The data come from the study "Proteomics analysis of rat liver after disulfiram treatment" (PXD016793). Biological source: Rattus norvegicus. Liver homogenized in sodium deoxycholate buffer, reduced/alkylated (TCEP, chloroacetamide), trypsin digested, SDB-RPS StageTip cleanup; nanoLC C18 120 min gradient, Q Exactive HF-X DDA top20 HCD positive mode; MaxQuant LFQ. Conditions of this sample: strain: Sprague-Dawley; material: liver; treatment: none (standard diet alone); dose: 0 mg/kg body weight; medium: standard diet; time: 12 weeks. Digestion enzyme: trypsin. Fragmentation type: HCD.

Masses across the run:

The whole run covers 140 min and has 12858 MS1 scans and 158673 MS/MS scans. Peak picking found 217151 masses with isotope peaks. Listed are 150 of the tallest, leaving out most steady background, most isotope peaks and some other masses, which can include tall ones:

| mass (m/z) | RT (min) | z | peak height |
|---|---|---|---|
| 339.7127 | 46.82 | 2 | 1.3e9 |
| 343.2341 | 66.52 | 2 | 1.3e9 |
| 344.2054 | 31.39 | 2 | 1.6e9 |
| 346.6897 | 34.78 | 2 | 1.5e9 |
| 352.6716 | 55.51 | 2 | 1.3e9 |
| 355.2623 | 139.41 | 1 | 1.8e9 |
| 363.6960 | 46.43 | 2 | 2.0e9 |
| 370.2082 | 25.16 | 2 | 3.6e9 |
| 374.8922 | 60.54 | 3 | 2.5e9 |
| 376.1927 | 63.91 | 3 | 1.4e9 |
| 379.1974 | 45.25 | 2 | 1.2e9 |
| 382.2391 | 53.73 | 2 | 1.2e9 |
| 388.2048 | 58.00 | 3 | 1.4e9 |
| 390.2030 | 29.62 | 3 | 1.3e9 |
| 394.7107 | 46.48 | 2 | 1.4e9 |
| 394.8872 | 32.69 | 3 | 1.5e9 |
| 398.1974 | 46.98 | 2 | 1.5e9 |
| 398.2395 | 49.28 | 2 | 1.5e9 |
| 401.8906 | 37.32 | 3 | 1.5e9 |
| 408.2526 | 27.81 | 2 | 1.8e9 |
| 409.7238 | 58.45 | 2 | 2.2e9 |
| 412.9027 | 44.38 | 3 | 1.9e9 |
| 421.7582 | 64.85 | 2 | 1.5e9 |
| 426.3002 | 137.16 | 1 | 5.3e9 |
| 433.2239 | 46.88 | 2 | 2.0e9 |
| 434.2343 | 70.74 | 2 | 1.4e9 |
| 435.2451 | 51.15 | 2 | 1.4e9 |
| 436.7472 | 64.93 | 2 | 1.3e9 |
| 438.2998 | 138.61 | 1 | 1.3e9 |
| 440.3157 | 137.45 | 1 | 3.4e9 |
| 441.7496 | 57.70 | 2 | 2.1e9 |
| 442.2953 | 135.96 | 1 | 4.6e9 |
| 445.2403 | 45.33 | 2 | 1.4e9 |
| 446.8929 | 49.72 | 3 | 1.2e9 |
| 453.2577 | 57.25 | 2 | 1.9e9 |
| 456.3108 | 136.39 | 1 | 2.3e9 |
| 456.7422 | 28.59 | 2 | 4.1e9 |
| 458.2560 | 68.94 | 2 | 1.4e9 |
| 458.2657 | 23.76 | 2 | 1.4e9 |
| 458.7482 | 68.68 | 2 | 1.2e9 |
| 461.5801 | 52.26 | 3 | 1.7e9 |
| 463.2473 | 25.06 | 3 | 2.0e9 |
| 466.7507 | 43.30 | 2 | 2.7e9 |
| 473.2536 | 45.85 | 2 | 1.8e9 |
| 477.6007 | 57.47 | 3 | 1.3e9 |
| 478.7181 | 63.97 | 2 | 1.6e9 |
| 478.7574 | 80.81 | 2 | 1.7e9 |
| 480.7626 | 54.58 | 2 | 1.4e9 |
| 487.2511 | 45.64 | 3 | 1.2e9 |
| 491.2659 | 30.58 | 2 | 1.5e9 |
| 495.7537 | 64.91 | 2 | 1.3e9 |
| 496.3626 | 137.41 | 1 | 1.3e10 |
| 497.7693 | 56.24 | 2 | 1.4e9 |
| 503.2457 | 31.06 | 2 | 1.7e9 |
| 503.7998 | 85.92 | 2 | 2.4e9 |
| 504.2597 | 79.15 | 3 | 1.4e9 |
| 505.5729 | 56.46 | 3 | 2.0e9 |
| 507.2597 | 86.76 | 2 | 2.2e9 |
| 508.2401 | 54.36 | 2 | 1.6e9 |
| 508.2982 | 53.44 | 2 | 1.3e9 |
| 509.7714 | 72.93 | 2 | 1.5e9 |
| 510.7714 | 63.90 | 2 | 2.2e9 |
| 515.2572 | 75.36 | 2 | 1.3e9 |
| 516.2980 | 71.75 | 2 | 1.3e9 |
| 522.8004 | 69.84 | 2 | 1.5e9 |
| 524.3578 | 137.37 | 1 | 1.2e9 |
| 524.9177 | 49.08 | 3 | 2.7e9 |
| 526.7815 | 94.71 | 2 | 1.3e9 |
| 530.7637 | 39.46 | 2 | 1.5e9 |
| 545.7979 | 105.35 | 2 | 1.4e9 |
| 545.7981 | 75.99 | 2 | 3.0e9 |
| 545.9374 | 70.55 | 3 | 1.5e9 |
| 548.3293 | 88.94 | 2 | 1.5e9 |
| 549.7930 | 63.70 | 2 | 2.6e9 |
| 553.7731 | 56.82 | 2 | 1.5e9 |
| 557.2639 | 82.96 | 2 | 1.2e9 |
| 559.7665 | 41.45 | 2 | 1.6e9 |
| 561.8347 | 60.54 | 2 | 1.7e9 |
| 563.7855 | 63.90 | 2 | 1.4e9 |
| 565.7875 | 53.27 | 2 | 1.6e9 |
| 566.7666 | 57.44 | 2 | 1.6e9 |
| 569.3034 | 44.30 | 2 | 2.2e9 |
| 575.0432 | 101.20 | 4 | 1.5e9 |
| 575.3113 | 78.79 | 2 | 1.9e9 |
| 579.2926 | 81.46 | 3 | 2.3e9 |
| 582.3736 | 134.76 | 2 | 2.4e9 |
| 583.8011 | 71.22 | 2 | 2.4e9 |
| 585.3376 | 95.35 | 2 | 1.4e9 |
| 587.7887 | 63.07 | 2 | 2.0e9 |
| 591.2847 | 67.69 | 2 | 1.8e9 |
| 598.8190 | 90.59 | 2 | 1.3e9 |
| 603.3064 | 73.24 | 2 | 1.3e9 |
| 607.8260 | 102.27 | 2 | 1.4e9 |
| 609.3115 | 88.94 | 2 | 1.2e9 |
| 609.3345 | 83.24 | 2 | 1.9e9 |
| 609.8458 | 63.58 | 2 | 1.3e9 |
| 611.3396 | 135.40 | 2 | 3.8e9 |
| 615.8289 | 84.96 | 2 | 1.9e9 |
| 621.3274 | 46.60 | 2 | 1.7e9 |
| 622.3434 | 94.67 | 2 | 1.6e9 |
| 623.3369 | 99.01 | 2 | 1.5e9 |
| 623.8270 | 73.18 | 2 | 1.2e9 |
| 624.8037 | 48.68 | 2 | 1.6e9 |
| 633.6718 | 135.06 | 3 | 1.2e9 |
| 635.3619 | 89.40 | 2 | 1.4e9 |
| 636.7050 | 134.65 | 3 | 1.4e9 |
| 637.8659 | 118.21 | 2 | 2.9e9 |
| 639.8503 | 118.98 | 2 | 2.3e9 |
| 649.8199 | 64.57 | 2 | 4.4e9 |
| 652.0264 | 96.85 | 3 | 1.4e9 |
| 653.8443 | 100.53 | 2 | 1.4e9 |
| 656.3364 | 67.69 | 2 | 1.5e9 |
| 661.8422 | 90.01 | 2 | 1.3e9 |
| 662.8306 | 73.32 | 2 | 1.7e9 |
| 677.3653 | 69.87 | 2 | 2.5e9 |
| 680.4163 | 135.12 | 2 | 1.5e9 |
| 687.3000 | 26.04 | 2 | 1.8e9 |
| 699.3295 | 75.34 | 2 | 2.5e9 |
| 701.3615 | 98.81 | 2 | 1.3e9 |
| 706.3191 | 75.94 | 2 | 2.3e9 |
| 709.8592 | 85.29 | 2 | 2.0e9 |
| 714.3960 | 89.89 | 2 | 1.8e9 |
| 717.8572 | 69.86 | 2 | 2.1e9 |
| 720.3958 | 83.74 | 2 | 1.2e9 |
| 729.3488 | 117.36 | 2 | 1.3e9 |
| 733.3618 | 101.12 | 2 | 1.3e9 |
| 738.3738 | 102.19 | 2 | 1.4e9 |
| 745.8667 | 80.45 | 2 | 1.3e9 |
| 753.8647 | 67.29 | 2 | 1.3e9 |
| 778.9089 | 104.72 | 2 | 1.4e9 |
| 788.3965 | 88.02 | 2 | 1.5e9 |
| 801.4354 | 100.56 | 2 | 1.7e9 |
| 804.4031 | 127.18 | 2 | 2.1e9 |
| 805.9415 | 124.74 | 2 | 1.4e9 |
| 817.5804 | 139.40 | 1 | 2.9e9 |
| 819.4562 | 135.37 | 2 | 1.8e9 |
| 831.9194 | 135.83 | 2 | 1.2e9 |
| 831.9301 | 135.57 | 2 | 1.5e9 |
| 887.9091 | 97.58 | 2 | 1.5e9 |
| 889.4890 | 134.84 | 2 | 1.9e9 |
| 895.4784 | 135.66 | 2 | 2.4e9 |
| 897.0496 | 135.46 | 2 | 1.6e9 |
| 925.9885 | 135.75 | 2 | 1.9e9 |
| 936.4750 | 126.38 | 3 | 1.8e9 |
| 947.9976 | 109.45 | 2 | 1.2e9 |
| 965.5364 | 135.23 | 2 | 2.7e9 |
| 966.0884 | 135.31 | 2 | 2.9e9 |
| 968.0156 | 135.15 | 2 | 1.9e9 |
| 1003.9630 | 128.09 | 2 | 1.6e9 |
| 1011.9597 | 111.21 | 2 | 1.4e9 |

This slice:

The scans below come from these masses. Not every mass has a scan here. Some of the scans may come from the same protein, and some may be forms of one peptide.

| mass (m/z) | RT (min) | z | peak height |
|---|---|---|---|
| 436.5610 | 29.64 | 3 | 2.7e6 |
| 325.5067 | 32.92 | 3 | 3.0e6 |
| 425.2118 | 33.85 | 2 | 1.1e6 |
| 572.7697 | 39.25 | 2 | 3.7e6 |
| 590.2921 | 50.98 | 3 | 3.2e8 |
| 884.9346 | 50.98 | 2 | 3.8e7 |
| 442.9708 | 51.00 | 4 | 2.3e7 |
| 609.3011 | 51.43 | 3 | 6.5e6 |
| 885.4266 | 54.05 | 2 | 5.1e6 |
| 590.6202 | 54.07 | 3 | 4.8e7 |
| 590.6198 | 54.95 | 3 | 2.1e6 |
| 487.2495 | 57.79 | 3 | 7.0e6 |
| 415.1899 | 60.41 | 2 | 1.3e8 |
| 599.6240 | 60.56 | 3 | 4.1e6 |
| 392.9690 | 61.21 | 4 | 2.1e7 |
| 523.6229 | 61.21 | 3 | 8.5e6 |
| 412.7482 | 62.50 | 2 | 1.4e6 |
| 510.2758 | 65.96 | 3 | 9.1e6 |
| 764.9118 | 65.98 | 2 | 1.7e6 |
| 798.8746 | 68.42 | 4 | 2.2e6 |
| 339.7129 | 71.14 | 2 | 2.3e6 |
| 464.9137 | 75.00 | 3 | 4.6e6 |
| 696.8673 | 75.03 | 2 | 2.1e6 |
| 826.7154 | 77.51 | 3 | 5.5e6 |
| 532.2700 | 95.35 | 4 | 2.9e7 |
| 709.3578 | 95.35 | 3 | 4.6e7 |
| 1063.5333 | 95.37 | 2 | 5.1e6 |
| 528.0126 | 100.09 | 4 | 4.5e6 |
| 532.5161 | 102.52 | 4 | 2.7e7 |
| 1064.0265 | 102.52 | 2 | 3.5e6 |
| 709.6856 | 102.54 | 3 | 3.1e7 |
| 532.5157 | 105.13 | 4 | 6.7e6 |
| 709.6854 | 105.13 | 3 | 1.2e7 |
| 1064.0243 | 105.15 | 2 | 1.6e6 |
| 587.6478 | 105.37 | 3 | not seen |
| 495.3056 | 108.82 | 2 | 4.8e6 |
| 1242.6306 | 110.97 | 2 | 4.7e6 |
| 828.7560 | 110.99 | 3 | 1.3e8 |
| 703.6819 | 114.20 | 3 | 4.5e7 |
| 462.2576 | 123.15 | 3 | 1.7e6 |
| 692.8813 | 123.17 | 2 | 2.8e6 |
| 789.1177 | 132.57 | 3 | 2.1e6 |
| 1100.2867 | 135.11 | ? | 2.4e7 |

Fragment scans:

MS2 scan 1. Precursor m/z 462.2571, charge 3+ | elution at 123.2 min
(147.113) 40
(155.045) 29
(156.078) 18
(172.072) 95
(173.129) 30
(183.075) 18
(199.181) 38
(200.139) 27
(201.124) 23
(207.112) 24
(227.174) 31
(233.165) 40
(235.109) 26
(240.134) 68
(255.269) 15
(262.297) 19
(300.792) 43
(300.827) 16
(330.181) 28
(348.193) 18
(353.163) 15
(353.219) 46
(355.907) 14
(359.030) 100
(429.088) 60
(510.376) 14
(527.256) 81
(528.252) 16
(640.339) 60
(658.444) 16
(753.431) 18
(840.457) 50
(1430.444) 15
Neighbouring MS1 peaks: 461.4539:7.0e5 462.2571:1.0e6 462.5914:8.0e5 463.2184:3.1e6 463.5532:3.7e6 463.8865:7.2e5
Sequences that fit:
- GNLLFSLIGEGHK (99%)
Protein: NHL repeat containing 2 (Nhlrc2, A0ABK0M4I3)
Peak annotations:
m/z 172.072: b2+
m/z 527.256: y5+
m/z 640.339: y6+
m/z 840.457: y8+
m/z 147.113: y1+
m/z 155.045: b2-NH3+
m/z 330.181: int. LFS-H2O
m/z 753.431: y7+
m/z 348.193: int. LFS

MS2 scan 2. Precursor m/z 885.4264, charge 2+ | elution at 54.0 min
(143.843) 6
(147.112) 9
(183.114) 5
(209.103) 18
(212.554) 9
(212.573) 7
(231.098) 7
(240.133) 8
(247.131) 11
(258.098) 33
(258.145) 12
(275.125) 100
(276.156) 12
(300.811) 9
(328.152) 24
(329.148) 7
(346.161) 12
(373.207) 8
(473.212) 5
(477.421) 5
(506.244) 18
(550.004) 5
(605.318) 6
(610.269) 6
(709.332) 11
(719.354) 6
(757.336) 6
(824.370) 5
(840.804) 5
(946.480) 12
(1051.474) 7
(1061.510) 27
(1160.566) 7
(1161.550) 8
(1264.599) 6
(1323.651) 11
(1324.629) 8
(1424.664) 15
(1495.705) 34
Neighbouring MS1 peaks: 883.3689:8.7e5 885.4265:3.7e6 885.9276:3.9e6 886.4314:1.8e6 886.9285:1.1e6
Sequences that fit:
- HHATYVN[Deamidated]NLNVTEEK (99%)
Protein: Superoxide dismutase [Mn], mitochondrial (Sod2, P07895)
Peak annotations:
m/z 275.125: b2+
m/z 1495.705: y13+
m/z 1061.510: y9+
m/z 328.152: b3-H2O+
m/z 506.244: y4+
m/z 209.103: int. HA
m/z 1424.664: y12+
m/z 346.161: b3+
m/z 946.480: y8+
m/z 276.156: y2+
m/z 258.145: y2-H2O+
m/z 709.332: b6+
m/z 247.131: a2+
m/z 1323.651: y11+
m/z 147.112: y1+
m/z 1160.566: y10+
m/z 231.098: int. TE
m/z 605.318: y5+
m/z 719.354: y6+
m/z 610.269: b5+
m/z 1264.599: b11+
m/z 824.370: b7+
m/z 473.212: int. HATY

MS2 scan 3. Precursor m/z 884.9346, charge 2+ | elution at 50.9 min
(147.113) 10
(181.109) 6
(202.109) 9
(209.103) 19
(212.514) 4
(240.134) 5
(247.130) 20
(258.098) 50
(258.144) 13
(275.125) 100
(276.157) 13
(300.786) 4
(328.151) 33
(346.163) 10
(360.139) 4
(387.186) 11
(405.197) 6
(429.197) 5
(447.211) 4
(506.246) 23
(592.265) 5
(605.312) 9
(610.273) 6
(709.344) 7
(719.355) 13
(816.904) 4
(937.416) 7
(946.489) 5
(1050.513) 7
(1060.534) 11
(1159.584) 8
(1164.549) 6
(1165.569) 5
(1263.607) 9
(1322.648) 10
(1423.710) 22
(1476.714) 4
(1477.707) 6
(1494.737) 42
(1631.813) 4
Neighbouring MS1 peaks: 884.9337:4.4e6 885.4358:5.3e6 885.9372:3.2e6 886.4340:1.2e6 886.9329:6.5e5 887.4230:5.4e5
Against scan 2, this peptide measures about 0.98 Da lighter. The peaks in common include that scan's b5+, b6+, y1+, y2+, y4+, y5+, y6+ and y8+. Moved by the same mass: scan 2's b11+ to 1263.607, y9+ to 1060.534, y10+ to 1159.584, y11+ to 1322.648, y12+ to 1423.710.
Sequences that fit:
- HHATYVNNLNVTEEK (99%)
Protein: Superoxide dismutase [Mn], mitochondrial (Sod2, P07895)
Peak annotations:
m/z 275.125: b2+
m/z 1494.737: y13+
m/z 328.151: b3-H2O+
m/z 506.246: y4+
m/z 1423.710: y12+
m/z 247.130: a2+
m/z 209.103: int. HA
m/z 719.355: y6+
m/z 258.144: y2-H2O+
m/z 276.157: y2+
m/z 1060.534: y9+
m/z 387.186: y3-H2O+
m/z 1322.648: y11+
m/z 346.163: b3+
m/z 147.113: y1+
m/z 1263.607: b11+
m/z 605.312: y5+
m/z 1159.584: y10+
m/z 709.344: b6+
m/z 1050.513: b9+
m/z 937.416: b8+
m/z 610.273: b5+
m/z 1164.549: b10+
m/z 405.197: y3+
m/z 1477.707: y13-NH3+
m/z 181.109: int. HA-CO
m/z 946.489: y8+
m/z 592.265: b5-H2O+
m/z 429.197: b4-H2O+
m/z 1476.714: b13-NH3+
m/z 360.139: int. TEE
m/z 447.211: b4+
m/z 1631.813: y14+

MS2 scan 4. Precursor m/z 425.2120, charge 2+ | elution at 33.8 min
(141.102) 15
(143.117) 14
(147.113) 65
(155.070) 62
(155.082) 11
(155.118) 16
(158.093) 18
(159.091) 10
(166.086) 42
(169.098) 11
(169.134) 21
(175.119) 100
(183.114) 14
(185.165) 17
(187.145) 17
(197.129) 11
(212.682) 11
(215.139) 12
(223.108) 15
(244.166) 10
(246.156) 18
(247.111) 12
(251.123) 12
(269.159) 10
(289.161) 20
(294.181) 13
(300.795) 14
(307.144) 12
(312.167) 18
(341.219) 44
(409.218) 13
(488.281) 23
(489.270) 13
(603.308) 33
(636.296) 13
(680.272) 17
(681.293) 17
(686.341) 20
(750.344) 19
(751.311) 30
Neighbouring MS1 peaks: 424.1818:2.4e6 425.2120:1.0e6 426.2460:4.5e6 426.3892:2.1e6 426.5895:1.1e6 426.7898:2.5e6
Sequences that fit:
- VM[Oxidation]DLEAR (99%)
Protein: NHL repeat containing 2 (Nhlrc2, A0ABK0M4I3)
Peak annotations:
m/z 175.119: y1+
m/z 603.308: y5+
m/z 488.281: y4+
m/z 686.341: y6-CH4SO+
m/z 750.344: y6+
m/z 158.093: y1-NH3+
m/z 246.156: y2+
m/z 183.114: b2-CH4SO+
m/z 247.111: b2+

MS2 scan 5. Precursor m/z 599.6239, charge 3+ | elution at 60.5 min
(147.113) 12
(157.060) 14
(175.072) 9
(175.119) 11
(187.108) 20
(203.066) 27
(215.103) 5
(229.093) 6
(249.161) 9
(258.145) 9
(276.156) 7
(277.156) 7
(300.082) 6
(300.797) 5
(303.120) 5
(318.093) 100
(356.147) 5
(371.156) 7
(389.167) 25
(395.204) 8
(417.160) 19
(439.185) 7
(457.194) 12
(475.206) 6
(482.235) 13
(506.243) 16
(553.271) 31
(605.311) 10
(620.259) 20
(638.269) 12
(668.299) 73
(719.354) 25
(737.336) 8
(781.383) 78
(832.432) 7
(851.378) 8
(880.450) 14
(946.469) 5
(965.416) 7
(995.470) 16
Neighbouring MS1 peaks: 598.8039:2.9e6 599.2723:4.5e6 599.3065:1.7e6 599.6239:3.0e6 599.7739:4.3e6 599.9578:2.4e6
Compared with scan 3, the neutral mass is about 28.00 Da heavier. Recurring here: scan 3's y1+, y2+, y4+, y5+, y6+ and y8+. Moved by the same mass: scan 3's b2+ to 303.120, b4+ to 475.206, b5+ to 638.269, b6+ to 737.336, b8+ to 965.416.
Sequences that fit:
- [Formyl]-HHATYVNNLNVTEEK (85%)
Protein: Superoxide dismutase [Mn], mitochondrial (Sod2, P07895)
Peak annotations:
m/z 719.354: y6+
m/z 620.259: b5-H2O+
m/z 506.243: y4+
m/z 457.194: b4-H2O+
m/z 147.113: y1+
m/z 638.269: b5+
m/z 605.311: y5+
m/z 258.145: y2-H2O+
m/z 851.378: b7+
m/z 737.336: b6+
m/z 276.156: y2+
m/z 965.416: b8+
m/z 832.432: y7+
m/z 475.206: b4+
m/z 946.469: y8+
m/z 356.147: b3-H2O+
m/z 303.120: b2+

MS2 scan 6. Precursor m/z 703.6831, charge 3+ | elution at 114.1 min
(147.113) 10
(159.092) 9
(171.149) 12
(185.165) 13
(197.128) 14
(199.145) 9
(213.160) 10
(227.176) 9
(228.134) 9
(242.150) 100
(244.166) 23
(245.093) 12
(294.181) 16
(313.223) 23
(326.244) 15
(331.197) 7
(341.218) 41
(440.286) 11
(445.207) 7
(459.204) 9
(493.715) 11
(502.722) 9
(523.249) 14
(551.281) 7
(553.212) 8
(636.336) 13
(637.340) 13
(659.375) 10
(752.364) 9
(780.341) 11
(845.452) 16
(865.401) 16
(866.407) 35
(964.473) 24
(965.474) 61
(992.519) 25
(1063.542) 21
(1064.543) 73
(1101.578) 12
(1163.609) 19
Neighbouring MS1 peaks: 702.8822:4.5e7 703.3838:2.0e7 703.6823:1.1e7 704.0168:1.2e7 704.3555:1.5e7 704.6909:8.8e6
Sequences that fit:
- FN[Ammonia-loss]GGGHINHSIFWTNLSPK (65%)
- FNGGGHIN[Ammonia-loss]HSIFWTNLSPK (5%)
The fragments leave the site open.
Protein: Superoxide dismutase [Mn], mitochondrial (Sod2, P07895), if the peptide is right
Peak annotations for the first candidate:
m/z 992.519: y8+
m/z 244.166: y2+
m/z 845.452: y7+
m/z 245.093: b2+
m/z 780.341: b8+
m/z 493.715: b10-H2O++
m/z 659.375: y6+
m/z 147.113: y1+
m/z 459.204: b9++
m/z 159.092: W immonium
m/z 502.722: b10++
m/z 553.212: b6+
m/z 331.197: y3+

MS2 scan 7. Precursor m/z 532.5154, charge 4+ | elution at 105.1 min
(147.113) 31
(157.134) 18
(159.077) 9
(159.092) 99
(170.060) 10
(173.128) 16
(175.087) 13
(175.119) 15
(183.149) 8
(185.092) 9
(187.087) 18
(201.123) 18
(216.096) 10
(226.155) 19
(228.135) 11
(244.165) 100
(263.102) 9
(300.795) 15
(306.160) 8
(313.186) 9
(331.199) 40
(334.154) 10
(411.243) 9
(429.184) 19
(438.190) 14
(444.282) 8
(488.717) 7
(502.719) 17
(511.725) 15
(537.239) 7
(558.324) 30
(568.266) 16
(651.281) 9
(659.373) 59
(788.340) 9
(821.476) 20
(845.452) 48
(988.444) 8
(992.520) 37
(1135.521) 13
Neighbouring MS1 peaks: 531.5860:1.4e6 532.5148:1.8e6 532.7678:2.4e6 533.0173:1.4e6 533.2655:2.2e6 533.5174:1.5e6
Sequences that fit:
- FN[Deamidated]GGGHINHSIFWTNLSPK (95%)
Protein: Superoxide dismutase [Mn], mitochondrial (Sod2, P07895)
Peak annotations:
m/z 244.165: y2+
m/z 159.092: W immonium
m/z 659.373: y6+
m/z 845.452: y7+
m/z 331.199: y3+
m/z 992.520: y8+
m/z 147.113: y1+
m/z 558.324: y5+
m/z 226.155: y2-H2O+
m/z 201.123: int. SI
m/z 502.719: b10-H2O++
m/z 568.266: b11++
m/z 173.128: int. SI-CO
m/z 511.725: b10++
m/z 1135.521: b11+
m/z 228.135: int. IN
m/z 334.154: int. FW
m/z 216.096: int. TN
m/z 313.186: y3-H2O+
m/z 263.102: b2+
m/z 185.092: int. SP
m/z 444.282: y4+
m/z 306.160: int. FW-CO

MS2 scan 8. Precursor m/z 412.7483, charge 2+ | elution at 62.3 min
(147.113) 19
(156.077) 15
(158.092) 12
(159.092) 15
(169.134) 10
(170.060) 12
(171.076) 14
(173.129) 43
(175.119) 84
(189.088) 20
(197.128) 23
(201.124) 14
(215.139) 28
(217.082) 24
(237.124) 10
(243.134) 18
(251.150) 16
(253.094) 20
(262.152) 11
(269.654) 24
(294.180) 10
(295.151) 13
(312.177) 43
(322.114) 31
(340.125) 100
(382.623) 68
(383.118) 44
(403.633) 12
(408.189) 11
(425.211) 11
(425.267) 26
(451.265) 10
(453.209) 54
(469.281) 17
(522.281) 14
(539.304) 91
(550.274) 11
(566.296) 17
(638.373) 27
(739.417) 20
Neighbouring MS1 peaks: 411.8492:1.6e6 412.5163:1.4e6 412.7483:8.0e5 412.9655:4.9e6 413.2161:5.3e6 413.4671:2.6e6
Sequences that fit:
- LELPPGAK (50%)
Protein: NHL repeat containing 2 (Nhlrc2, A0ABK0M4I3), if the peptide is right
Peak annotations:
m/z 215.139: a2+
m/z 147.113: y1+
m/z 243.134: b2+
m/z 469.281: y5+
m/z 201.124: y2-NH3+

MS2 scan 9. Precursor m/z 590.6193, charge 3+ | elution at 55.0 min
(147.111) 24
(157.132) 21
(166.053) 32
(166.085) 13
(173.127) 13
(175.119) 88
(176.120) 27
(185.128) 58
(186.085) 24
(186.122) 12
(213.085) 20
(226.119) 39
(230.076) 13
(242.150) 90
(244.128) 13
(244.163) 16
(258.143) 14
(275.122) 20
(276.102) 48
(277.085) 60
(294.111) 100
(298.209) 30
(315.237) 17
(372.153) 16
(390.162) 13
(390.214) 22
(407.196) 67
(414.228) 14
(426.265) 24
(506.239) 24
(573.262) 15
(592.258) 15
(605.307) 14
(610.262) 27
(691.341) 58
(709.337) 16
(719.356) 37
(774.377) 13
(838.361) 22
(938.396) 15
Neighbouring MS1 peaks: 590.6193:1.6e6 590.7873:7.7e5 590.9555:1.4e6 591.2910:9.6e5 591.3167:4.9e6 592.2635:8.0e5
Sequences that fit:
- HHATYVNN[Deamidated]LNVTEEK (50%)
- HHATYVN[Deamidated]NLNVTEEK (50%)
The fragments leave the site open.
Protein: Superoxide dismutase [Mn], mitochondrial (Sod2, P07895)
Peak annotations for the first candidate:
m/z 719.356: y6+
m/z 610.262: b5+
m/z 506.239: y4+
m/z 147.111: y1+
m/z 275.122: b2+
m/z 709.337: b6+
m/z 592.258: b5-H2O+
m/z 938.396: b8+
m/z 605.307: y5+
m/z 258.143: y2-H2O+

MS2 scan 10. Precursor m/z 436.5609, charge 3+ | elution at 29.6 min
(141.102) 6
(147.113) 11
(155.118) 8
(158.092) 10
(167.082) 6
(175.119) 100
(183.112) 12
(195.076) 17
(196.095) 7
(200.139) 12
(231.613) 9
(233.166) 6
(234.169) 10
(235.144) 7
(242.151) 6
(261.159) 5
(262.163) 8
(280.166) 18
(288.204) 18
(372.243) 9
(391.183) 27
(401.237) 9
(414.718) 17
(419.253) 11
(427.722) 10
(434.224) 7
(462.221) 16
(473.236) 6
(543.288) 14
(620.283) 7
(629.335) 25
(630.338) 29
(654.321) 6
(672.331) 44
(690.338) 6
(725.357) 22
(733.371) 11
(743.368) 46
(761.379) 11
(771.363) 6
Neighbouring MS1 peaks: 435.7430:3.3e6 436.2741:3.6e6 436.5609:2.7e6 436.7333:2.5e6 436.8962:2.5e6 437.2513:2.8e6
Sequences that fit:
- RD[Dehydrated]HALLEEQSK (85%)
Protein: Alpha-actinin-4 (Actn4, Q9QXQ0)
Peak annotations:
m/z 391.183: b3+
m/z 462.221: b4+
m/z 147.113: y1+
m/z 733.371: y6+
m/z 231.613: b4++
m/z 196.095: b3++
m/z 434.224: a4+
m/z 620.283: y5+
m/z 473.236: y4-H2O+

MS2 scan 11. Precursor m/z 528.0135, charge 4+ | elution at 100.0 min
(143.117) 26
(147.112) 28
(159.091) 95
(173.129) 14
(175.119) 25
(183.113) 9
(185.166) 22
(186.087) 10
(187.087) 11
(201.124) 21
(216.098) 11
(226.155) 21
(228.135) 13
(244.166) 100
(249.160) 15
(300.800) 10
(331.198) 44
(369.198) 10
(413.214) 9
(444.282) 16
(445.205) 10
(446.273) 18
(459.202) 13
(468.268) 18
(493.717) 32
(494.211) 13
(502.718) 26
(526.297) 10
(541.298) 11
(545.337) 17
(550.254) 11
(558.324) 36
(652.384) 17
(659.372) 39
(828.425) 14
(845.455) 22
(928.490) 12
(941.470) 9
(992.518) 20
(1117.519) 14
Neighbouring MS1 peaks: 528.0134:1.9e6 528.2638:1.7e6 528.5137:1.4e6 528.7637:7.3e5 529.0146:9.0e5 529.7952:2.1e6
Sequences that fit:
- FN[Ammonia-loss]GGGHINHSIFWTNLSPK (35%)
- FNGGGHIN[Ammonia-loss]HSIFWTNLSPK (35%)
The fragments leave the site open.
Protein: Superoxide dismutase [Mn], mitochondrial (Sod2, P07895), if the peptide is right
Peak annotations for the first candidate:
m/z 244.166: y2+
m/z 159.091: W immonium
m/z 331.198: y3+
m/z 659.372: y6+
m/z 558.324: y5+
m/z 493.717: b10-H2O++
m/z 147.112: y1+
m/z 502.718: b10++
m/z 845.455: y7+
m/z 201.124: int. SI
m/z 226.155: y2-H2O+
m/z 992.518: y8+
m/z 444.282: y4+
m/z 173.129: int. SI-CO
m/z 828.425: y7-NH3+
m/z 1117.519: b11+
m/z 494.211: b10-NH3++
m/z 459.202: b9++
m/z 228.135: int. IN
m/z 216.098: int. TN
m/z 550.254: b11-H2O++
m/z 541.298: y5-NH3+
m/z 183.113: int. SI-H2O

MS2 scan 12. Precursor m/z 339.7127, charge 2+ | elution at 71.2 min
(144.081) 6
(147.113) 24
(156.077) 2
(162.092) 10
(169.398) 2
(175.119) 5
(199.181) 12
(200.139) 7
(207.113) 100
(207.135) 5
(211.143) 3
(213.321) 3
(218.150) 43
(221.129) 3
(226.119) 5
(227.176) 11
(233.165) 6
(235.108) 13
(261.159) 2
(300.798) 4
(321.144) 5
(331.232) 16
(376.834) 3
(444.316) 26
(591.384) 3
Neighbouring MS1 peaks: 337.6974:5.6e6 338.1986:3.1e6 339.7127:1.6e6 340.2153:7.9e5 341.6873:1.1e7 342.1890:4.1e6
Sequences that fit: none found

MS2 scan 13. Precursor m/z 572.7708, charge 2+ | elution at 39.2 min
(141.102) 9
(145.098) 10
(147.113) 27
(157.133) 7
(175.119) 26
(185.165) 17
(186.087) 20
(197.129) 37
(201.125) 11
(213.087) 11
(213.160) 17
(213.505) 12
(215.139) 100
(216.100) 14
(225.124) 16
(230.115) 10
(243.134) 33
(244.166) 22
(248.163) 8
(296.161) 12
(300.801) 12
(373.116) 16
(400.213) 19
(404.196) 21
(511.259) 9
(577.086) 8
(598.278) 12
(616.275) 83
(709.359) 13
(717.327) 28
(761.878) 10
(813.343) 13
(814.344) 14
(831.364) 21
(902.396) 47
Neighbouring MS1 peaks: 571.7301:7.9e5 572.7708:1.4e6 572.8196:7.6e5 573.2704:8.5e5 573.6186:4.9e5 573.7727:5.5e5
Sequences that fit:
- ELANTPDC[Carbamidomethyl]PK (99%)
Protein: Phosphatidylinositol transfer protein beta isoform (Pitpnb, P53812)
Peak annotations:
m/z 215.139: a2+
m/z 616.275: y5+
m/z 902.396: y8+
m/z 243.134: b2+
m/z 717.327: y6+
m/z 147.113: y1+
m/z 244.166: y2+
m/z 831.364: y7+
m/z 404.196: y3+
m/z 186.087: int. AN
m/z 373.116: int. PDC[Carbamidomethyl]
m/z 225.124: b2-H2O+
m/z 216.100: int. NT
m/z 814.344: y7-NH3+
m/z 296.161: b3-H2O+
m/z 213.087: int. PD

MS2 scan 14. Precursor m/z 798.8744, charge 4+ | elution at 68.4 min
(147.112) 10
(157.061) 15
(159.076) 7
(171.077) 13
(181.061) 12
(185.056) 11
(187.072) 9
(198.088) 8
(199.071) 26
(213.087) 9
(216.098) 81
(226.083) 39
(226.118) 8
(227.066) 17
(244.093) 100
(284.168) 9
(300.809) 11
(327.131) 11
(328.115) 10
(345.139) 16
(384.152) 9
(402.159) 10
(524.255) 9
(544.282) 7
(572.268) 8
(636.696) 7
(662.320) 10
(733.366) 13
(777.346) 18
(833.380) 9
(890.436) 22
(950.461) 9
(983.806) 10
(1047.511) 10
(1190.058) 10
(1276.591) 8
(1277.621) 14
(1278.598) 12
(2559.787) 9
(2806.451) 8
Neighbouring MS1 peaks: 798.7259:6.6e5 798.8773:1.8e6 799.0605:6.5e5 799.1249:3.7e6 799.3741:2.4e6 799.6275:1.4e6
Sequences that fit:
- NETGGGEGIEVLKNEPYENDGEKGQYTHK (90%)
Protein: Phosphatidylinositol transfer protein beta isoform (Pitpnb, P53812)
Peak annotations:
m/z 244.093: b2+
m/z 216.098: a2+
m/z 226.083: b2-H2O+
m/z 227.066: b2-NH3+
m/z 345.139: b3+
m/z 733.366: y6+
m/z 327.131: b3-H2O+
m/z 1047.511: y9+
m/z 147.112: y1+
m/z 328.115: b3-NH3+
m/z 983.806: y27+++
m/z 402.159: b4+
m/z 384.152: b4-H2O+
m/z 833.380: y14++
m/z 524.255: y9++
m/z 187.072: int. GE
m/z 284.168: y2+
m/z 226.118: y5+++
m/z 1276.591: y11+
m/z 159.076: int. TG

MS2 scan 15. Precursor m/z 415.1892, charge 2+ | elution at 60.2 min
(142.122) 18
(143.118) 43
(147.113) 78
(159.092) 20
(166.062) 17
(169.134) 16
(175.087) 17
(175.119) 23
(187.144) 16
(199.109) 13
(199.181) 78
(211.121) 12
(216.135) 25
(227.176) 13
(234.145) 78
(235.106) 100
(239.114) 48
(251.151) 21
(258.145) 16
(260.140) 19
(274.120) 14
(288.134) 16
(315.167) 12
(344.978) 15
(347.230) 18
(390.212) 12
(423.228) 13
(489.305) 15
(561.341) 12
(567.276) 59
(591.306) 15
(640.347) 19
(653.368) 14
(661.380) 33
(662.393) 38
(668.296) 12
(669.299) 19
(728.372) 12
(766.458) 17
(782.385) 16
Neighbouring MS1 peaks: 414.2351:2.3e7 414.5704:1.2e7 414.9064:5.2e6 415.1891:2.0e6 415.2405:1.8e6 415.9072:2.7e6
Sequences that fit:
- DFGSFEK (45%)
Protein: Superoxide dismutase [Mn], mitochondrial (Sod2, P07895), if the peptide is right
Peak annotations:
m/z 235.106: a2+
m/z 147.113: y1+
m/z 567.276: y5+
m/z 258.145: y2-H2O+
m/z 423.228: y3+

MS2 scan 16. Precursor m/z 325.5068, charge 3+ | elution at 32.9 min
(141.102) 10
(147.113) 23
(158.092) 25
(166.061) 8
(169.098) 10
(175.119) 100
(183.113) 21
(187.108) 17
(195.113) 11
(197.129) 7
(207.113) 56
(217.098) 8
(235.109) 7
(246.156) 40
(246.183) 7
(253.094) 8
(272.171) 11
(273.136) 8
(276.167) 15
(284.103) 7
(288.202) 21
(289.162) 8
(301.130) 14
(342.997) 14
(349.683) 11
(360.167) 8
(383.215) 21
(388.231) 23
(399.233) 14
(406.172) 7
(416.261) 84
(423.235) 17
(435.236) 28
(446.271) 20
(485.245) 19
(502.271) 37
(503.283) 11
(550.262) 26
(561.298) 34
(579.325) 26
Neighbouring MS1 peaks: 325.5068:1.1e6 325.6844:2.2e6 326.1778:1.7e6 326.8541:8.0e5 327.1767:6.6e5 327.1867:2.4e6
Sequences that fit:
- IYHDSALR (99%)
Protein: Arpin (Arpin, A6JC74)
Peak annotations:
m/z 175.119: y1+
m/z 561.298: y5+
m/z 158.092: y1-NH3+
m/z 288.202: y2+
m/z 446.271: y4+
m/z 349.683: y6++

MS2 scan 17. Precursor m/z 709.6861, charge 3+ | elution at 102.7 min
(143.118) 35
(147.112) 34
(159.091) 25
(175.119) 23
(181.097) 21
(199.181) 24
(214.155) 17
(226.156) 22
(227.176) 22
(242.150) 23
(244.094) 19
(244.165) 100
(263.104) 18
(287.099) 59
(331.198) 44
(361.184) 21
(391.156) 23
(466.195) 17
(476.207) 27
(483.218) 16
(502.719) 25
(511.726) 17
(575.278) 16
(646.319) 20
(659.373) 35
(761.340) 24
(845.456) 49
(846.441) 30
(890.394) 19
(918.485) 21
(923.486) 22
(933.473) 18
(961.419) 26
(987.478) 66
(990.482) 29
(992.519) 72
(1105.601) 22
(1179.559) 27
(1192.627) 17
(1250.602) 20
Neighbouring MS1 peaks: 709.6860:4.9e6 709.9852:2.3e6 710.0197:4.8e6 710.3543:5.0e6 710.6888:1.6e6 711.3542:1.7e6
The same neutral mass as scan 7, at another charge, but 2 min earlier. Recurring here: scan 7's b2+, b10++, y1+, y2+, y3+, y6+, y7+ and y8+.
Sequences that fit:
- FN[Deamidated]GGGHINHSIFWTNLSPK (95%)
Protein: Superoxide dismutase [Mn], mitochondrial (Sod2, P07895)
Peak annotations:
m/z 244.165: y2+
m/z 992.519: y8+
m/z 287.099: int. N[Deamidated]GGG
m/z 845.456: y7+
m/z 331.198: y3+
m/z 659.373: y6+
m/z 147.112: y1+
m/z 990.482: y18++
m/z 159.091: W immonium
m/z 502.719: b10-H2O++
m/z 1105.601: y9+
m/z 226.156: y2-H2O+
m/z 263.104: b2+
m/z 511.726: b10++
m/z 1192.627: y10+

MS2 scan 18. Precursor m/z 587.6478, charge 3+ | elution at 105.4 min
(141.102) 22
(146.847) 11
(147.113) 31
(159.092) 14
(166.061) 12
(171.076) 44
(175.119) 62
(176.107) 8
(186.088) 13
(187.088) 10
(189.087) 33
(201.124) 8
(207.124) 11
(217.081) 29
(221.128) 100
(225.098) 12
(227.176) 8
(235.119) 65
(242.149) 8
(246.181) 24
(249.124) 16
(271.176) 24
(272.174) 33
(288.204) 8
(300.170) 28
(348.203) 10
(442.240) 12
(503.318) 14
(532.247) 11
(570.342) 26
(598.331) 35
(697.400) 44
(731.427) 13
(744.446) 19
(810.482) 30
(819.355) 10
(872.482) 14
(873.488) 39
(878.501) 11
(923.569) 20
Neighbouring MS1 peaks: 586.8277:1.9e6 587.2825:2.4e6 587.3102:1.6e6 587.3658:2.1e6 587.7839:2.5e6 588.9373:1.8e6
Sequences that fit:
- TFSDTDGLLIVGVHSAK picked at isotope +1 (90%)
Protein: NHL repeat containing 2 (Nhlrc2, A0ABK0M4I3)
Peak annotations:
m/z 221.128: a2+
m/z 697.400: y7+
m/z 598.331: y6+
m/z 147.113: y1+
m/z 810.482: y8+
m/z 923.569: y9+
m/z 249.124: b2+
m/z 442.240: y4+
m/z 819.355: b8-H2O+
m/z 201.124: y2-NH3+

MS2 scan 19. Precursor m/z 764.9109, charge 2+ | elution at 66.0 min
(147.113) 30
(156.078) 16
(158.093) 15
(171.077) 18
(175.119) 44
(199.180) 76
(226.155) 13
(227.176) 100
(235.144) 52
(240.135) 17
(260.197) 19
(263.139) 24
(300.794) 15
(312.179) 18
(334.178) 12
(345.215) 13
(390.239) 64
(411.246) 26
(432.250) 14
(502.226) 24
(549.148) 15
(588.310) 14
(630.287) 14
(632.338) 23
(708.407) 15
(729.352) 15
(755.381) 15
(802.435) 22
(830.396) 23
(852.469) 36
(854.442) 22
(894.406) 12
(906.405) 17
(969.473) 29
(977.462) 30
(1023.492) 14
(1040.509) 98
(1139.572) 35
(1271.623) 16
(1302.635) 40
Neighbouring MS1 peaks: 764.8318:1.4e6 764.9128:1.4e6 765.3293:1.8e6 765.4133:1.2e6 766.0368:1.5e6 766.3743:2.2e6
Sequences that fit:
- LLYVADTNNHQIK (99%)
Protein: NHL repeat containing 2 (Nhlrc2, A0ABK0M4I3)
Peak annotations:
m/z 227.176: b2+
m/z 1040.509: y9+
m/z 199.180: a2+
m/z 390.239: b3+
m/z 235.144: int. YV-CO
m/z 1302.635: y11+
m/z 1139.572: y10+
m/z 147.113: y1+
m/z 969.473: y8+
m/z 263.139: int. YV
m/z 854.442: y7+
m/z 260.197: y2+
m/z 1023.492: y9-NH3+
m/z 334.178: int. YVA

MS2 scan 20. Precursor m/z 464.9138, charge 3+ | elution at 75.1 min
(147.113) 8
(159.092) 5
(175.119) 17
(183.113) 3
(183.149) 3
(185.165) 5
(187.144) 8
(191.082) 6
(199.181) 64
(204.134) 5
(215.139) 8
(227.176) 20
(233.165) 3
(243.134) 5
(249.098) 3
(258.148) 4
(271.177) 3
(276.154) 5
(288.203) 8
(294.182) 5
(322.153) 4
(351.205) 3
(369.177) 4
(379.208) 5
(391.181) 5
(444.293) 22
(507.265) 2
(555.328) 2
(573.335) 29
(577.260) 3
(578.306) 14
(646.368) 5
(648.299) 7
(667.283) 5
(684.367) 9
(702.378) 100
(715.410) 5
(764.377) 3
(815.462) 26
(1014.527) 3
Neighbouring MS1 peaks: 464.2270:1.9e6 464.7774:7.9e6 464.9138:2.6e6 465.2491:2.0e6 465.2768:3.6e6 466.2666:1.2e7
Sequences that fit:
- LQHPLGVAWDEK (90%)
Protein: NHL repeat containing 2 (Nhlrc2, A0ABK0M4I3)
Peak annotations:
m/z 147.113: y1+
m/z 648.299: y5+
m/z 159.092: W immonium
m/z 391.181: y3+
m/z 276.154: y2+
m/z 379.208: b3+
m/z 646.368: b6+
m/z 258.148: y2-H2O+
m/z 577.260: y4+
m/z 1014.527: y9+

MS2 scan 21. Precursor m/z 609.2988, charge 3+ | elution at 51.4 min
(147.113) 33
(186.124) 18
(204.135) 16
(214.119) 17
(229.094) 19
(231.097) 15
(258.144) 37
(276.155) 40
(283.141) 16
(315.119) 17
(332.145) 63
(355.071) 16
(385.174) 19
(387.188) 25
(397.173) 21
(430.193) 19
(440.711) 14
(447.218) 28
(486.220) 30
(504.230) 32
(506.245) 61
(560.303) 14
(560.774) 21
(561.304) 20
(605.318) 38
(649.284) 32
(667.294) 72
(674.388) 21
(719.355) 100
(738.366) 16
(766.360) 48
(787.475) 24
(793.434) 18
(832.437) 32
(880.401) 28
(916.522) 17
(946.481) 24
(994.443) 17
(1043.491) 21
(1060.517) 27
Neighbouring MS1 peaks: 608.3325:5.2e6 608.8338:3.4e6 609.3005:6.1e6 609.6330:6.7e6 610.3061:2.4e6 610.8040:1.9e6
Sequences that fit:
- HH[Carbamidomethyl]ATYVNNLNVTEEK (35%)
- H[Carbamidomethyl]HATYVNNLNVTEEK (30%)
- [Carbamidomethyl]-HHATYVNNLNVTEEK (5%)
The fragments leave the site open.
Protein: Superoxide dismutase [Mn], mitochondrial (Sod2, P07895), if the peptide is right
Peak annotations for the first candidate:
m/z 719.355: y6+
m/z 667.294: b5+
m/z 332.145: b2+
m/z 506.245: y4+
m/z 766.360: b6+
m/z 276.155: y2+
m/z 605.318: y5+
m/z 258.144: y2-H2O+
m/z 147.113: y1+
m/z 649.284: b5-H2O+
m/z 504.230: b4+
m/z 832.437: y7+
m/z 486.220: b4-H2O+
m/z 880.401: b7+
m/z 1060.517: y9+
m/z 387.188: y3-H2O+
m/z 946.481: y8+
m/z 1043.491: y9-NH3+
m/z 385.174: b3-H2O+
m/z 229.094: int. NN
m/z 186.124: int. VN-CO
m/z 994.443: b8+
m/z 214.119: int. VN
m/z 738.366: a6+
m/z 231.097: int. TE
m/z 440.711: b7++

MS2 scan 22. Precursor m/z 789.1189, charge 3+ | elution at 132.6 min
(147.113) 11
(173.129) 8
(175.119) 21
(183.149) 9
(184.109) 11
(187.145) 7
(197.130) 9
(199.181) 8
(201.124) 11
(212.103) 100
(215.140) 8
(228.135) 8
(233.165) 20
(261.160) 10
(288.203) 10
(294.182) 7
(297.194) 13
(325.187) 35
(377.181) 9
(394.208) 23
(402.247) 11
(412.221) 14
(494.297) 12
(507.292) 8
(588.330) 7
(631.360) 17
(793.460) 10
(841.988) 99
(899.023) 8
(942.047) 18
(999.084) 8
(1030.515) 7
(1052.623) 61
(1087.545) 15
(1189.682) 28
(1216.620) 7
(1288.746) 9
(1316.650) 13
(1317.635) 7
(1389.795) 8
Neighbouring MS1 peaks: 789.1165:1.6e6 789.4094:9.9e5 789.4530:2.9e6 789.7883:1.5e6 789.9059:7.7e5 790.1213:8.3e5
Sequences that fit:
- SAPNISLPPVTVHPGQALQLGLR (90%)
Protein: NHL repeat containing 2 (Nhlrc2, A0ABK0M4I3)
Peak annotations:
m/z 841.988: y16++
m/z 1052.623: y10+
m/z 325.187: int. PNI
m/z 1189.682: y11+
m/z 175.119: y1+
m/z 942.047: y18++
m/z 631.360: int. PPVTVH
m/z 412.221: int. PNIS
m/z 494.297: int. PPVTV
m/z 793.460: y15++
m/z 288.203: y2+
m/z 1288.746: y12+
m/z 228.135: a3+
m/z 1389.795: y13+
m/z 294.182: int. PPV

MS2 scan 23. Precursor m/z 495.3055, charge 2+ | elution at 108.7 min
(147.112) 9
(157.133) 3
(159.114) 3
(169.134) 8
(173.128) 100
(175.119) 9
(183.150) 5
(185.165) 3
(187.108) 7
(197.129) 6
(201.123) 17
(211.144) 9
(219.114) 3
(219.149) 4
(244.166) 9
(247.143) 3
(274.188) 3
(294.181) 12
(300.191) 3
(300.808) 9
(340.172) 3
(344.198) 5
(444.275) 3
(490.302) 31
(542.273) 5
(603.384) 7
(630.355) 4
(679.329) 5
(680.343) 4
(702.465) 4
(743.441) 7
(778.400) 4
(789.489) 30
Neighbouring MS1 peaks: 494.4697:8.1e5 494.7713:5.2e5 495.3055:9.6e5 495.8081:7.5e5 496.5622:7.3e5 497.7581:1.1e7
Sequences that fit:
- TVSVLPVFK (99%)
Protein: NHL repeat containing 2 (Nhlrc2, A0ABK0M4I3)
Peak annotations:
m/z 173.128: a2+
m/z 490.302: y4+
m/z 789.489: y7+
m/z 201.123: b2+
m/z 294.181: y2+
m/z 211.144: int. LP
m/z 147.112: y1+
m/z 169.134: int. PV-CO
m/z 603.384: y5+
m/z 187.108: int. VS
m/z 197.129: int. PV
m/z 183.150: int. LP-CO
m/z 344.198: int. PVF
m/z 219.149: int. VF-CO
m/z 702.465: y6+
m/z 159.114: int. VS-CO
m/z 300.191: int. SVL
m/z 247.143: int. VF

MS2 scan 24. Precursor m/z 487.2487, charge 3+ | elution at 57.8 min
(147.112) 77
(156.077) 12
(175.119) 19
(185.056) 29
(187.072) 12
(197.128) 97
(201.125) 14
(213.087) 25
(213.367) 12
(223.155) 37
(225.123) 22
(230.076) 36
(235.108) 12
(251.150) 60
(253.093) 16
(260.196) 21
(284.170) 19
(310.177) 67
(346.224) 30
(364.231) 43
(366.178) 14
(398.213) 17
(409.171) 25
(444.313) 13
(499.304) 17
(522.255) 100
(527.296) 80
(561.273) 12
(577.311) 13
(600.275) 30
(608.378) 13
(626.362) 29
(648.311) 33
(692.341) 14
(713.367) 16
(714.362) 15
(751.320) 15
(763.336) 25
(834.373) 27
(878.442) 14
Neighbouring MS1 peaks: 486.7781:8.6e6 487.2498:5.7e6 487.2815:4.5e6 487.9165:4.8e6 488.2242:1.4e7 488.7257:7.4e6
Sequences that fit:
- HLLYVADSYNHK (99%)
Protein: NHL repeat containing 2 (Nhlrc2, A0ABK0M4I3)
Peak annotations:
m/z 527.296: b4+
m/z 147.112: y1+
m/z 251.150: b2+
m/z 364.231: b3+
m/z 223.155: a2+
m/z 648.311: y5+
m/z 346.224: b3-H2O+
m/z 626.362: b5+
m/z 834.373: y7+
m/z 409.171: y7-NH3++
m/z 763.336: y6+
m/z 284.170: y2+
m/z 499.304: a4+
m/z 398.213: y3+
m/z 187.072: int. AD
m/z 561.273: y4+

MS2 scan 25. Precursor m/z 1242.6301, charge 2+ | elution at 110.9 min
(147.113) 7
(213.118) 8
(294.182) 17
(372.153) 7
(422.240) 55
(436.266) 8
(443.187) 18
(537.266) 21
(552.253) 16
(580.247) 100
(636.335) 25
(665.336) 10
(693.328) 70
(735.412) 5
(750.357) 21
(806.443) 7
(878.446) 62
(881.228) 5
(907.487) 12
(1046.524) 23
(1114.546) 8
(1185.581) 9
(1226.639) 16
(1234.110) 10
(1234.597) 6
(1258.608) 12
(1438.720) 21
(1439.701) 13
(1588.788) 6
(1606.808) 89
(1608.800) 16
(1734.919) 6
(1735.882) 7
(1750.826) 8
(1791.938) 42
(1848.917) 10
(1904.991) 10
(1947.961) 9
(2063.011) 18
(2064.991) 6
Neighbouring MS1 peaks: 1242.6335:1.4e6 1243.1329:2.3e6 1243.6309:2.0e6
Sequences that fit:
- [Acetyl]-ASGNAHIGKPAPDFTATAVVDGAFK (99%)
Protein: a variant or close relative of Peroxiredoxin-2 (Prdx2, P35704)
Peak annotations:
m/z 580.247: b6+
m/z 1606.808: y16+
m/z 693.328: b7+
m/z 878.446: b9+
m/z 422.240: y4+
m/z 1791.938: y18+
m/z 636.335: y6+
m/z 1046.524: b11+
m/z 1438.720: y14+
m/z 750.357: b8+
m/z 537.266: y5+
m/z 443.187: b5+
m/z 2063.011: b21+
m/z 294.182: y2+
m/z 552.253: a6+
m/z 1226.639: y12+
m/z 1258.608: b13+
m/z 907.487: y9+
m/z 1904.991: y19+
m/z 1848.917: b19+
m/z 1234.110: prec-NH3++
m/z 665.336: a7+
m/z 1947.961: b20+
m/z 436.266: int. HIGK
m/z 147.113: y1+
m/z 372.153: b4+
m/z 806.443: y8+
m/z 1734.919: y17+
m/z 1588.788: y16-H2O+
m/z 735.412: y7+

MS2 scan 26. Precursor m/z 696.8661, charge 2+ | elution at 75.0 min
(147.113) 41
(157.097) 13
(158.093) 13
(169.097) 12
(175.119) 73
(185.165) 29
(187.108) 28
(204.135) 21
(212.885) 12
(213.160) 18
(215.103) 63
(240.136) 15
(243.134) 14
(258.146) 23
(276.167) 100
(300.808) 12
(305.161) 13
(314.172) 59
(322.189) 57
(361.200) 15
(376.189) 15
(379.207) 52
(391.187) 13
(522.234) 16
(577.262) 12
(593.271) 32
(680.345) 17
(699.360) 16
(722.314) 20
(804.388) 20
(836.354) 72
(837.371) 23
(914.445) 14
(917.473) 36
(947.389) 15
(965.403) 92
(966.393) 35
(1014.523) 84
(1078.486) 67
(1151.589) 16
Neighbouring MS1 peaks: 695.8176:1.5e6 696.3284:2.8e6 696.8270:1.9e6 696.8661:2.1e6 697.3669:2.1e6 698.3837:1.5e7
The same neutral mass as scan 20, in a different charge state and at about the same time. The peaks in common include scan 20's b3+, y1+, y3+, y4+ and y9+.
Sequences that fit:
- LQHPLGVAWDEK (99%)
Protein: NHL repeat containing 2 (Nhlrc2, A0ABK0M4I3)
Peak annotations:
m/z 1014.523: y9+
m/z 379.207: b3+
m/z 147.113: y1+
m/z 917.473: y8+
m/z 258.146: y2-H2O+
m/z 804.388: y7+
m/z 1151.589: y10+
m/z 361.200: b3-H2O+
m/z 391.187: y3+
m/z 577.262: y4+

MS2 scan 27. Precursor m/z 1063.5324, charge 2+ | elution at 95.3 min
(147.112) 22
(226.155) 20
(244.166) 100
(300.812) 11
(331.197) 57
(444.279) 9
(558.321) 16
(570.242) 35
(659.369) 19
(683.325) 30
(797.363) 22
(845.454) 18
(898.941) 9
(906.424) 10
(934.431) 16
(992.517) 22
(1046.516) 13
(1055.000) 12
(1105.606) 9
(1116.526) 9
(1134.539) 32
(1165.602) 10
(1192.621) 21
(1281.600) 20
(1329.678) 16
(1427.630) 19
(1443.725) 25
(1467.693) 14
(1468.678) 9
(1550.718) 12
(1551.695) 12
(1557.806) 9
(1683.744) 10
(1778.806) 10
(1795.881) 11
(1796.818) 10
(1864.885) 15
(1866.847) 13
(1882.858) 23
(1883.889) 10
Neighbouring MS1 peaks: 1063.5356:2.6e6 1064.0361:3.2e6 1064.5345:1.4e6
Against scan 7, this peptide measures about 0.98 Da lighter. Recurring here: that scan's y1+, y2+, y3+, y4+, y5+, y6+, y7+ and y8+. Moved by the same mass: scan 7's b11+ to 1134.539.
Sequences that fit:
- FNGGGHINHSIFWTNLSPK (99%)
Protein: Superoxide dismutase [Mn], mitochondrial (Sod2, P07895)
Peak annotations:
m/z 244.166: y2+
m/z 331.197: y3+
m/z 570.242: b6+
m/z 1134.539: b11+
m/z 683.325: b7+
m/z 1443.725: y12+
m/z 797.363: b8+
m/z 992.517: y8+
m/z 147.112: y1+
m/z 1192.621: y10+
m/z 226.155: y2-H2O+
m/z 1281.600: b12+
m/z 659.369: y6+
m/z 845.454: y7+
m/z 934.431: b9+
m/z 558.321: y5+
m/z 1329.678: y11+
m/z 1864.885: b17-H2O+
m/z 1467.693: b13+
m/z 1550.718: b14-H2O+
m/z 1055.000: prec-NH3++
m/z 1551.695: b14-NH3+
m/z 1795.881: b16+
m/z 1778.806: b16-NH3+
m/z 906.424: a9+
m/z 1105.606: y9+
m/z 444.279: y4+
m/z 1116.526: b11-H2O+

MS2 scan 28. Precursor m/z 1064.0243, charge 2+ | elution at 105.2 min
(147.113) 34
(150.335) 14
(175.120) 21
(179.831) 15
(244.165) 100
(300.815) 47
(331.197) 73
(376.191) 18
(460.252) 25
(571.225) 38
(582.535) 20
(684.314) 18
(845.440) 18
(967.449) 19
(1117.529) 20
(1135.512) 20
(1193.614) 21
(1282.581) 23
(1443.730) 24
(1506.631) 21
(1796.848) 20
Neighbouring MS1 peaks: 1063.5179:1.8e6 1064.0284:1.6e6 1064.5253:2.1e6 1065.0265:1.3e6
The same neutral mass as scan 7, at another charge and at about the same time. Shared peaks include that scan's b11+, y1+, y2+, y3+ and y7+.
Sequences that fit:
- FN[Deamidated]GGGHINHSIFWTNLSPK (80%)
Protein: Superoxide dismutase [Mn], mitochondrial (Sod2, P07895), if the peptide is right
Peak annotations:
m/z 244.165: y2+
m/z 331.197: y3+
m/z 571.225: b6+
m/z 147.113: y1+
m/z 1443.730: y12+
m/z 1282.581: b12+
m/z 1117.529: b11-H2O+
m/z 1796.848: b16+
m/z 1135.512: b11+
m/z 845.440: y7+
m/z 684.314: b7+

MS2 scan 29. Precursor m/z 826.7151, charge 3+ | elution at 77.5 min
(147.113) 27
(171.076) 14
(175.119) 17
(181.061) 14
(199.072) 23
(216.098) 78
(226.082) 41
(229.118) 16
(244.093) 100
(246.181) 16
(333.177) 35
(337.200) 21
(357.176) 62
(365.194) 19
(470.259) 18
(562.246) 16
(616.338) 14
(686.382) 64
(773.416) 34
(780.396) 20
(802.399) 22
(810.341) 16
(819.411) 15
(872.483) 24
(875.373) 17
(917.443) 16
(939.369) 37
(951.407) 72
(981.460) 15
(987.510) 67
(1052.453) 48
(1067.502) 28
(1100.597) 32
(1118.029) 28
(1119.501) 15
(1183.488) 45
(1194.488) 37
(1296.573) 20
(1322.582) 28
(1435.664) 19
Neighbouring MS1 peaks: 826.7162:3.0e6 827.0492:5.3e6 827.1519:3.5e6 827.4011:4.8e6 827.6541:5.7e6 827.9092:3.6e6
Relative to scan 14, this peptide measures about 714.35 Da lighter. Recurring here: scan 14's b2+ and y1+. Moved by the same mass: scan 14's y11+ to 562.246 (y5+ here).
Sequences that fit:
- NETGGGEGIEVLKNEPYENDGEK (90%)
Protein: Phosphatidylinositol transfer protein beta isoform (Pitpnb, P53812)
Peak annotations:
m/z 244.093: b2+
m/z 216.098: a2+
m/z 951.407: y8+
m/z 226.082: b2-H2O+
m/z 1194.488: y10+
m/z 333.177: y3+
m/z 1322.582: y11+
m/z 1118.029: y21++
m/z 1067.502: y20++
m/z 147.113: y1+
m/z 1435.664: y12+
m/z 917.443: y16++
m/z 562.246: y5+
Probable co-eluting peptide: IDQLMIEM[Oxidation]DGTENK/2 at m/z 826.88, with b2+ 229.118, b3+ 357.176, b4+ 470.259, y8+ 939.369, y9+ 1052.453, y10+ 1183.488, y11+ 1296.573

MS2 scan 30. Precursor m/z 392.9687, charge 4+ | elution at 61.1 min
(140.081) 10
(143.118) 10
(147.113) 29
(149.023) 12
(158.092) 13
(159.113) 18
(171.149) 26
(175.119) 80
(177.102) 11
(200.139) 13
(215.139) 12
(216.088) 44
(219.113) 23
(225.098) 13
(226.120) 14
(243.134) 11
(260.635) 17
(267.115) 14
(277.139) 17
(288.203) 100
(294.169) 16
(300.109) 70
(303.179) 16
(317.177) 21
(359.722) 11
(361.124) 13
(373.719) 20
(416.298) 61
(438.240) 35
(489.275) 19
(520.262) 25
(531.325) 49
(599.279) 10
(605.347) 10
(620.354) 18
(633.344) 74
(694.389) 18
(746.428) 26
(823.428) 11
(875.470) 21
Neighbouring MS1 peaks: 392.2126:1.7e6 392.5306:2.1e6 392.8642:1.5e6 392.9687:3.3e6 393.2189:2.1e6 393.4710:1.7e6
Sequences that fit:
- HRPELIEYDKLR (99%)
Protein: Alpha-actinin-4 (Actn4, Q9QXQ0)
Peak annotations:
m/z 288.203: y2+
m/z 175.119: y1+
m/z 633.344: b5+
m/z 416.298: y3+
m/z 531.325: y4+
m/z 438.240: b7++
m/z 746.428: b6+
m/z 520.262: b4+
m/z 875.470: b7+
m/z 317.177: b5++
m/z 373.719: b6++
m/z 694.389: y5+
m/z 260.635: b4++
m/z 277.139: b2-NH3+
m/z 294.169: b2+
m/z 200.139: y3-NH3++
m/z 158.092: y1-NH3+
m/z 215.139: int. EL-CO
m/z 243.134: int. EL
m/z 823.428: y6+
m/z 605.347: a5+

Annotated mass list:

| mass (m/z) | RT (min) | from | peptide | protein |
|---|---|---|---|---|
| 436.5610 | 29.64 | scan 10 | RD[Dehydrated]HALLEEQSK | Actn4 |
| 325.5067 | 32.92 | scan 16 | IYHDSALR | Arpin |
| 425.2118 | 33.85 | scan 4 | VM[Oxidation]DLEAR | Nhlrc2 |
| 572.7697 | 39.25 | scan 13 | ELANTPDC[Carbamidomethyl]PK | Pitpnb |
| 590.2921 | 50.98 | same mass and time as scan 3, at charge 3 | HHATYVNNLNVTEEK | Sod2 |
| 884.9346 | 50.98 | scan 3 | HHATYVNNLNVTEEK | Sod2 |
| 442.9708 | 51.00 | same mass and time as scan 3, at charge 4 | HHATYVNNLNVTEEK | Sod2 |
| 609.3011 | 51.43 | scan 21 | HH[Carbamidomethyl]ATYVNNLNVTEEK (only a guess) | Sod2, if the peptide is right |
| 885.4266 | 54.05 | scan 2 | HHATYVN[Deamidated]NLNVTEEK | Sod2 |
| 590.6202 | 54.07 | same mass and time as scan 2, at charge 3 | HHATYVN[Deamidated]NLNVTEEK | Sod2 |
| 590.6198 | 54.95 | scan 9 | HHATYVNN[Deamidated]LNVTEEK (site uncertain) | Sod2 |
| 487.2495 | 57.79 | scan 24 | HLLYVADSYNHK | Nhlrc2 |
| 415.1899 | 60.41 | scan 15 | DFGSFEK (only a guess) | Sod2, if the peptide is right |
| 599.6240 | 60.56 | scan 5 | [Formyl]-HHATYVNNLNVTEEK | Sod2 |
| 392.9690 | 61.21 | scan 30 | HRPELIEYDKLR | Actn4 |
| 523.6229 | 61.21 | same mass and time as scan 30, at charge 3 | HRPELIEYDKLR | Actn4 |
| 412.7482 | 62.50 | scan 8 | LELPPGAK (only a guess) | Nhlrc2, if the peptide is right |
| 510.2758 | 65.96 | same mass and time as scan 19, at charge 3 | LLYVADTNNHQIK | Nhlrc2 |
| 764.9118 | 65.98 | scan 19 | LLYVADTNNHQIK | Nhlrc2 |
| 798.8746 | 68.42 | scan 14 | NETGGGEGIEVLKNEPYENDGEKGQYTHK | Pitpnb |
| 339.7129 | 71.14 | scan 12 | unknown | - |
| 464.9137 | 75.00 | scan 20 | LQHPLGVAWDEK | Nhlrc2 |
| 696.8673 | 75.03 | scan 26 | LQHPLGVAWDEK | Nhlrc2 |
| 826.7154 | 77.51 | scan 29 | NETGGGEGIEVLKNEPYENDGEK | Pitpnb |
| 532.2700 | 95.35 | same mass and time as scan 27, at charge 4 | FNGGGHINHSIFWTNLSPK | Sod2 |
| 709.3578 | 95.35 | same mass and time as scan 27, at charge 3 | FNGGGHINHSIFWTNLSPK | Sod2 |
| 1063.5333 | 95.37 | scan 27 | FNGGGHINHSIFWTNLSPK | Sod2 |
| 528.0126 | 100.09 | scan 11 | FN[Ammonia-loss]GGGHINHSIFWTNLSPK (only a guess) | Sod2, if the peptide is right |
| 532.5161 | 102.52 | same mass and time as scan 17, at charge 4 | FN[Deamidated]GGGHINHSIFWTNLSPK | Sod2 |
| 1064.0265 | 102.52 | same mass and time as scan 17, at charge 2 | FN[Deamidated]GGGHINHSIFWTNLSPK | Sod2 |
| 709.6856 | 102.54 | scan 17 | FN[Deamidated]GGGHINHSIFWTNLSPK | Sod2 |
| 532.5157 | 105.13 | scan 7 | FN[Deamidated]GGGHINHSIFWTNLSPK | Sod2 |
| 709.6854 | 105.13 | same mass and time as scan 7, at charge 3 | FN[Deamidated]GGGHINHSIFWTNLSPK | Sod2 |
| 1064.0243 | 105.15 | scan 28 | FN[Deamidated]GGGHINHSIFWTNLSPK (uncertain) | Sod2, if the peptide is right |
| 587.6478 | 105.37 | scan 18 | TFSDTDGLLIVGVHSAK picked at isotope +1 | Nhlrc2 |
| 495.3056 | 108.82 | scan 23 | TVSVLPVFK | Nhlrc2 |
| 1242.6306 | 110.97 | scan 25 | [Acetyl]-ASGNAHIGKPAPDFTATAVVDGAFK | a variant or close relative of Prdx2 |
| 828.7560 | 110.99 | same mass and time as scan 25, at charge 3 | [Acetyl]-ASGNAHIGKPAPDFTATAVVDGAFK | a variant or close relative of Prdx2 |
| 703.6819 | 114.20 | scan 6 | FN[Ammonia-loss]GGGHINHSIFWTNLSPK (uncertain) | Sod2, if the peptide is right |
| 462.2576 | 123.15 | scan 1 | GNLLFSLIGEGHK | Nhlrc2 |
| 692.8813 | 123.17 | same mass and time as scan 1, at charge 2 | GNLLFSLIGEGHK | Nhlrc2 |
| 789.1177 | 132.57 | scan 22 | SAPNISLPPVTVHPGQALQLGLR | Nhlrc2 |
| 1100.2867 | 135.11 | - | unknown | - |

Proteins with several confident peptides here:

- Scans 1, 4, 18, 19, 20, 22, 23, 24 and 26: 8 peptides of NHL repeat containing 2 (Nhlrc2, A0ABK0M4I3). These scans cover residues 106-122, 172-184, 474-485, 487-498, 544-572 and 596-618 of its 752 residues. Scan 8 may belong here too.
- Scans 2, 3, 5, 7, 9, 17 and 27: 2 peptides of Superoxide dismutase [Mn], mitochondrial (Sod2, P07895). These scans cover residues 54-68 and 90-108 of its 222 residues. Scans 6, 11, 15, 21 and 28 may belong here too.
- Scans 10 and 30: 2 peptides of Alpha-actinin-4 (Actn4, Q9QXQ0). These scans cover residues 205-216 and 633-643 of its 911 residues.
- Scans 13, 14 and 29: 3 peptides of Phosphatidylinositol transfer protein beta isoform (Pitpnb, P53812). These scans cover residues 32-60 and 180-189 of its 271 residues.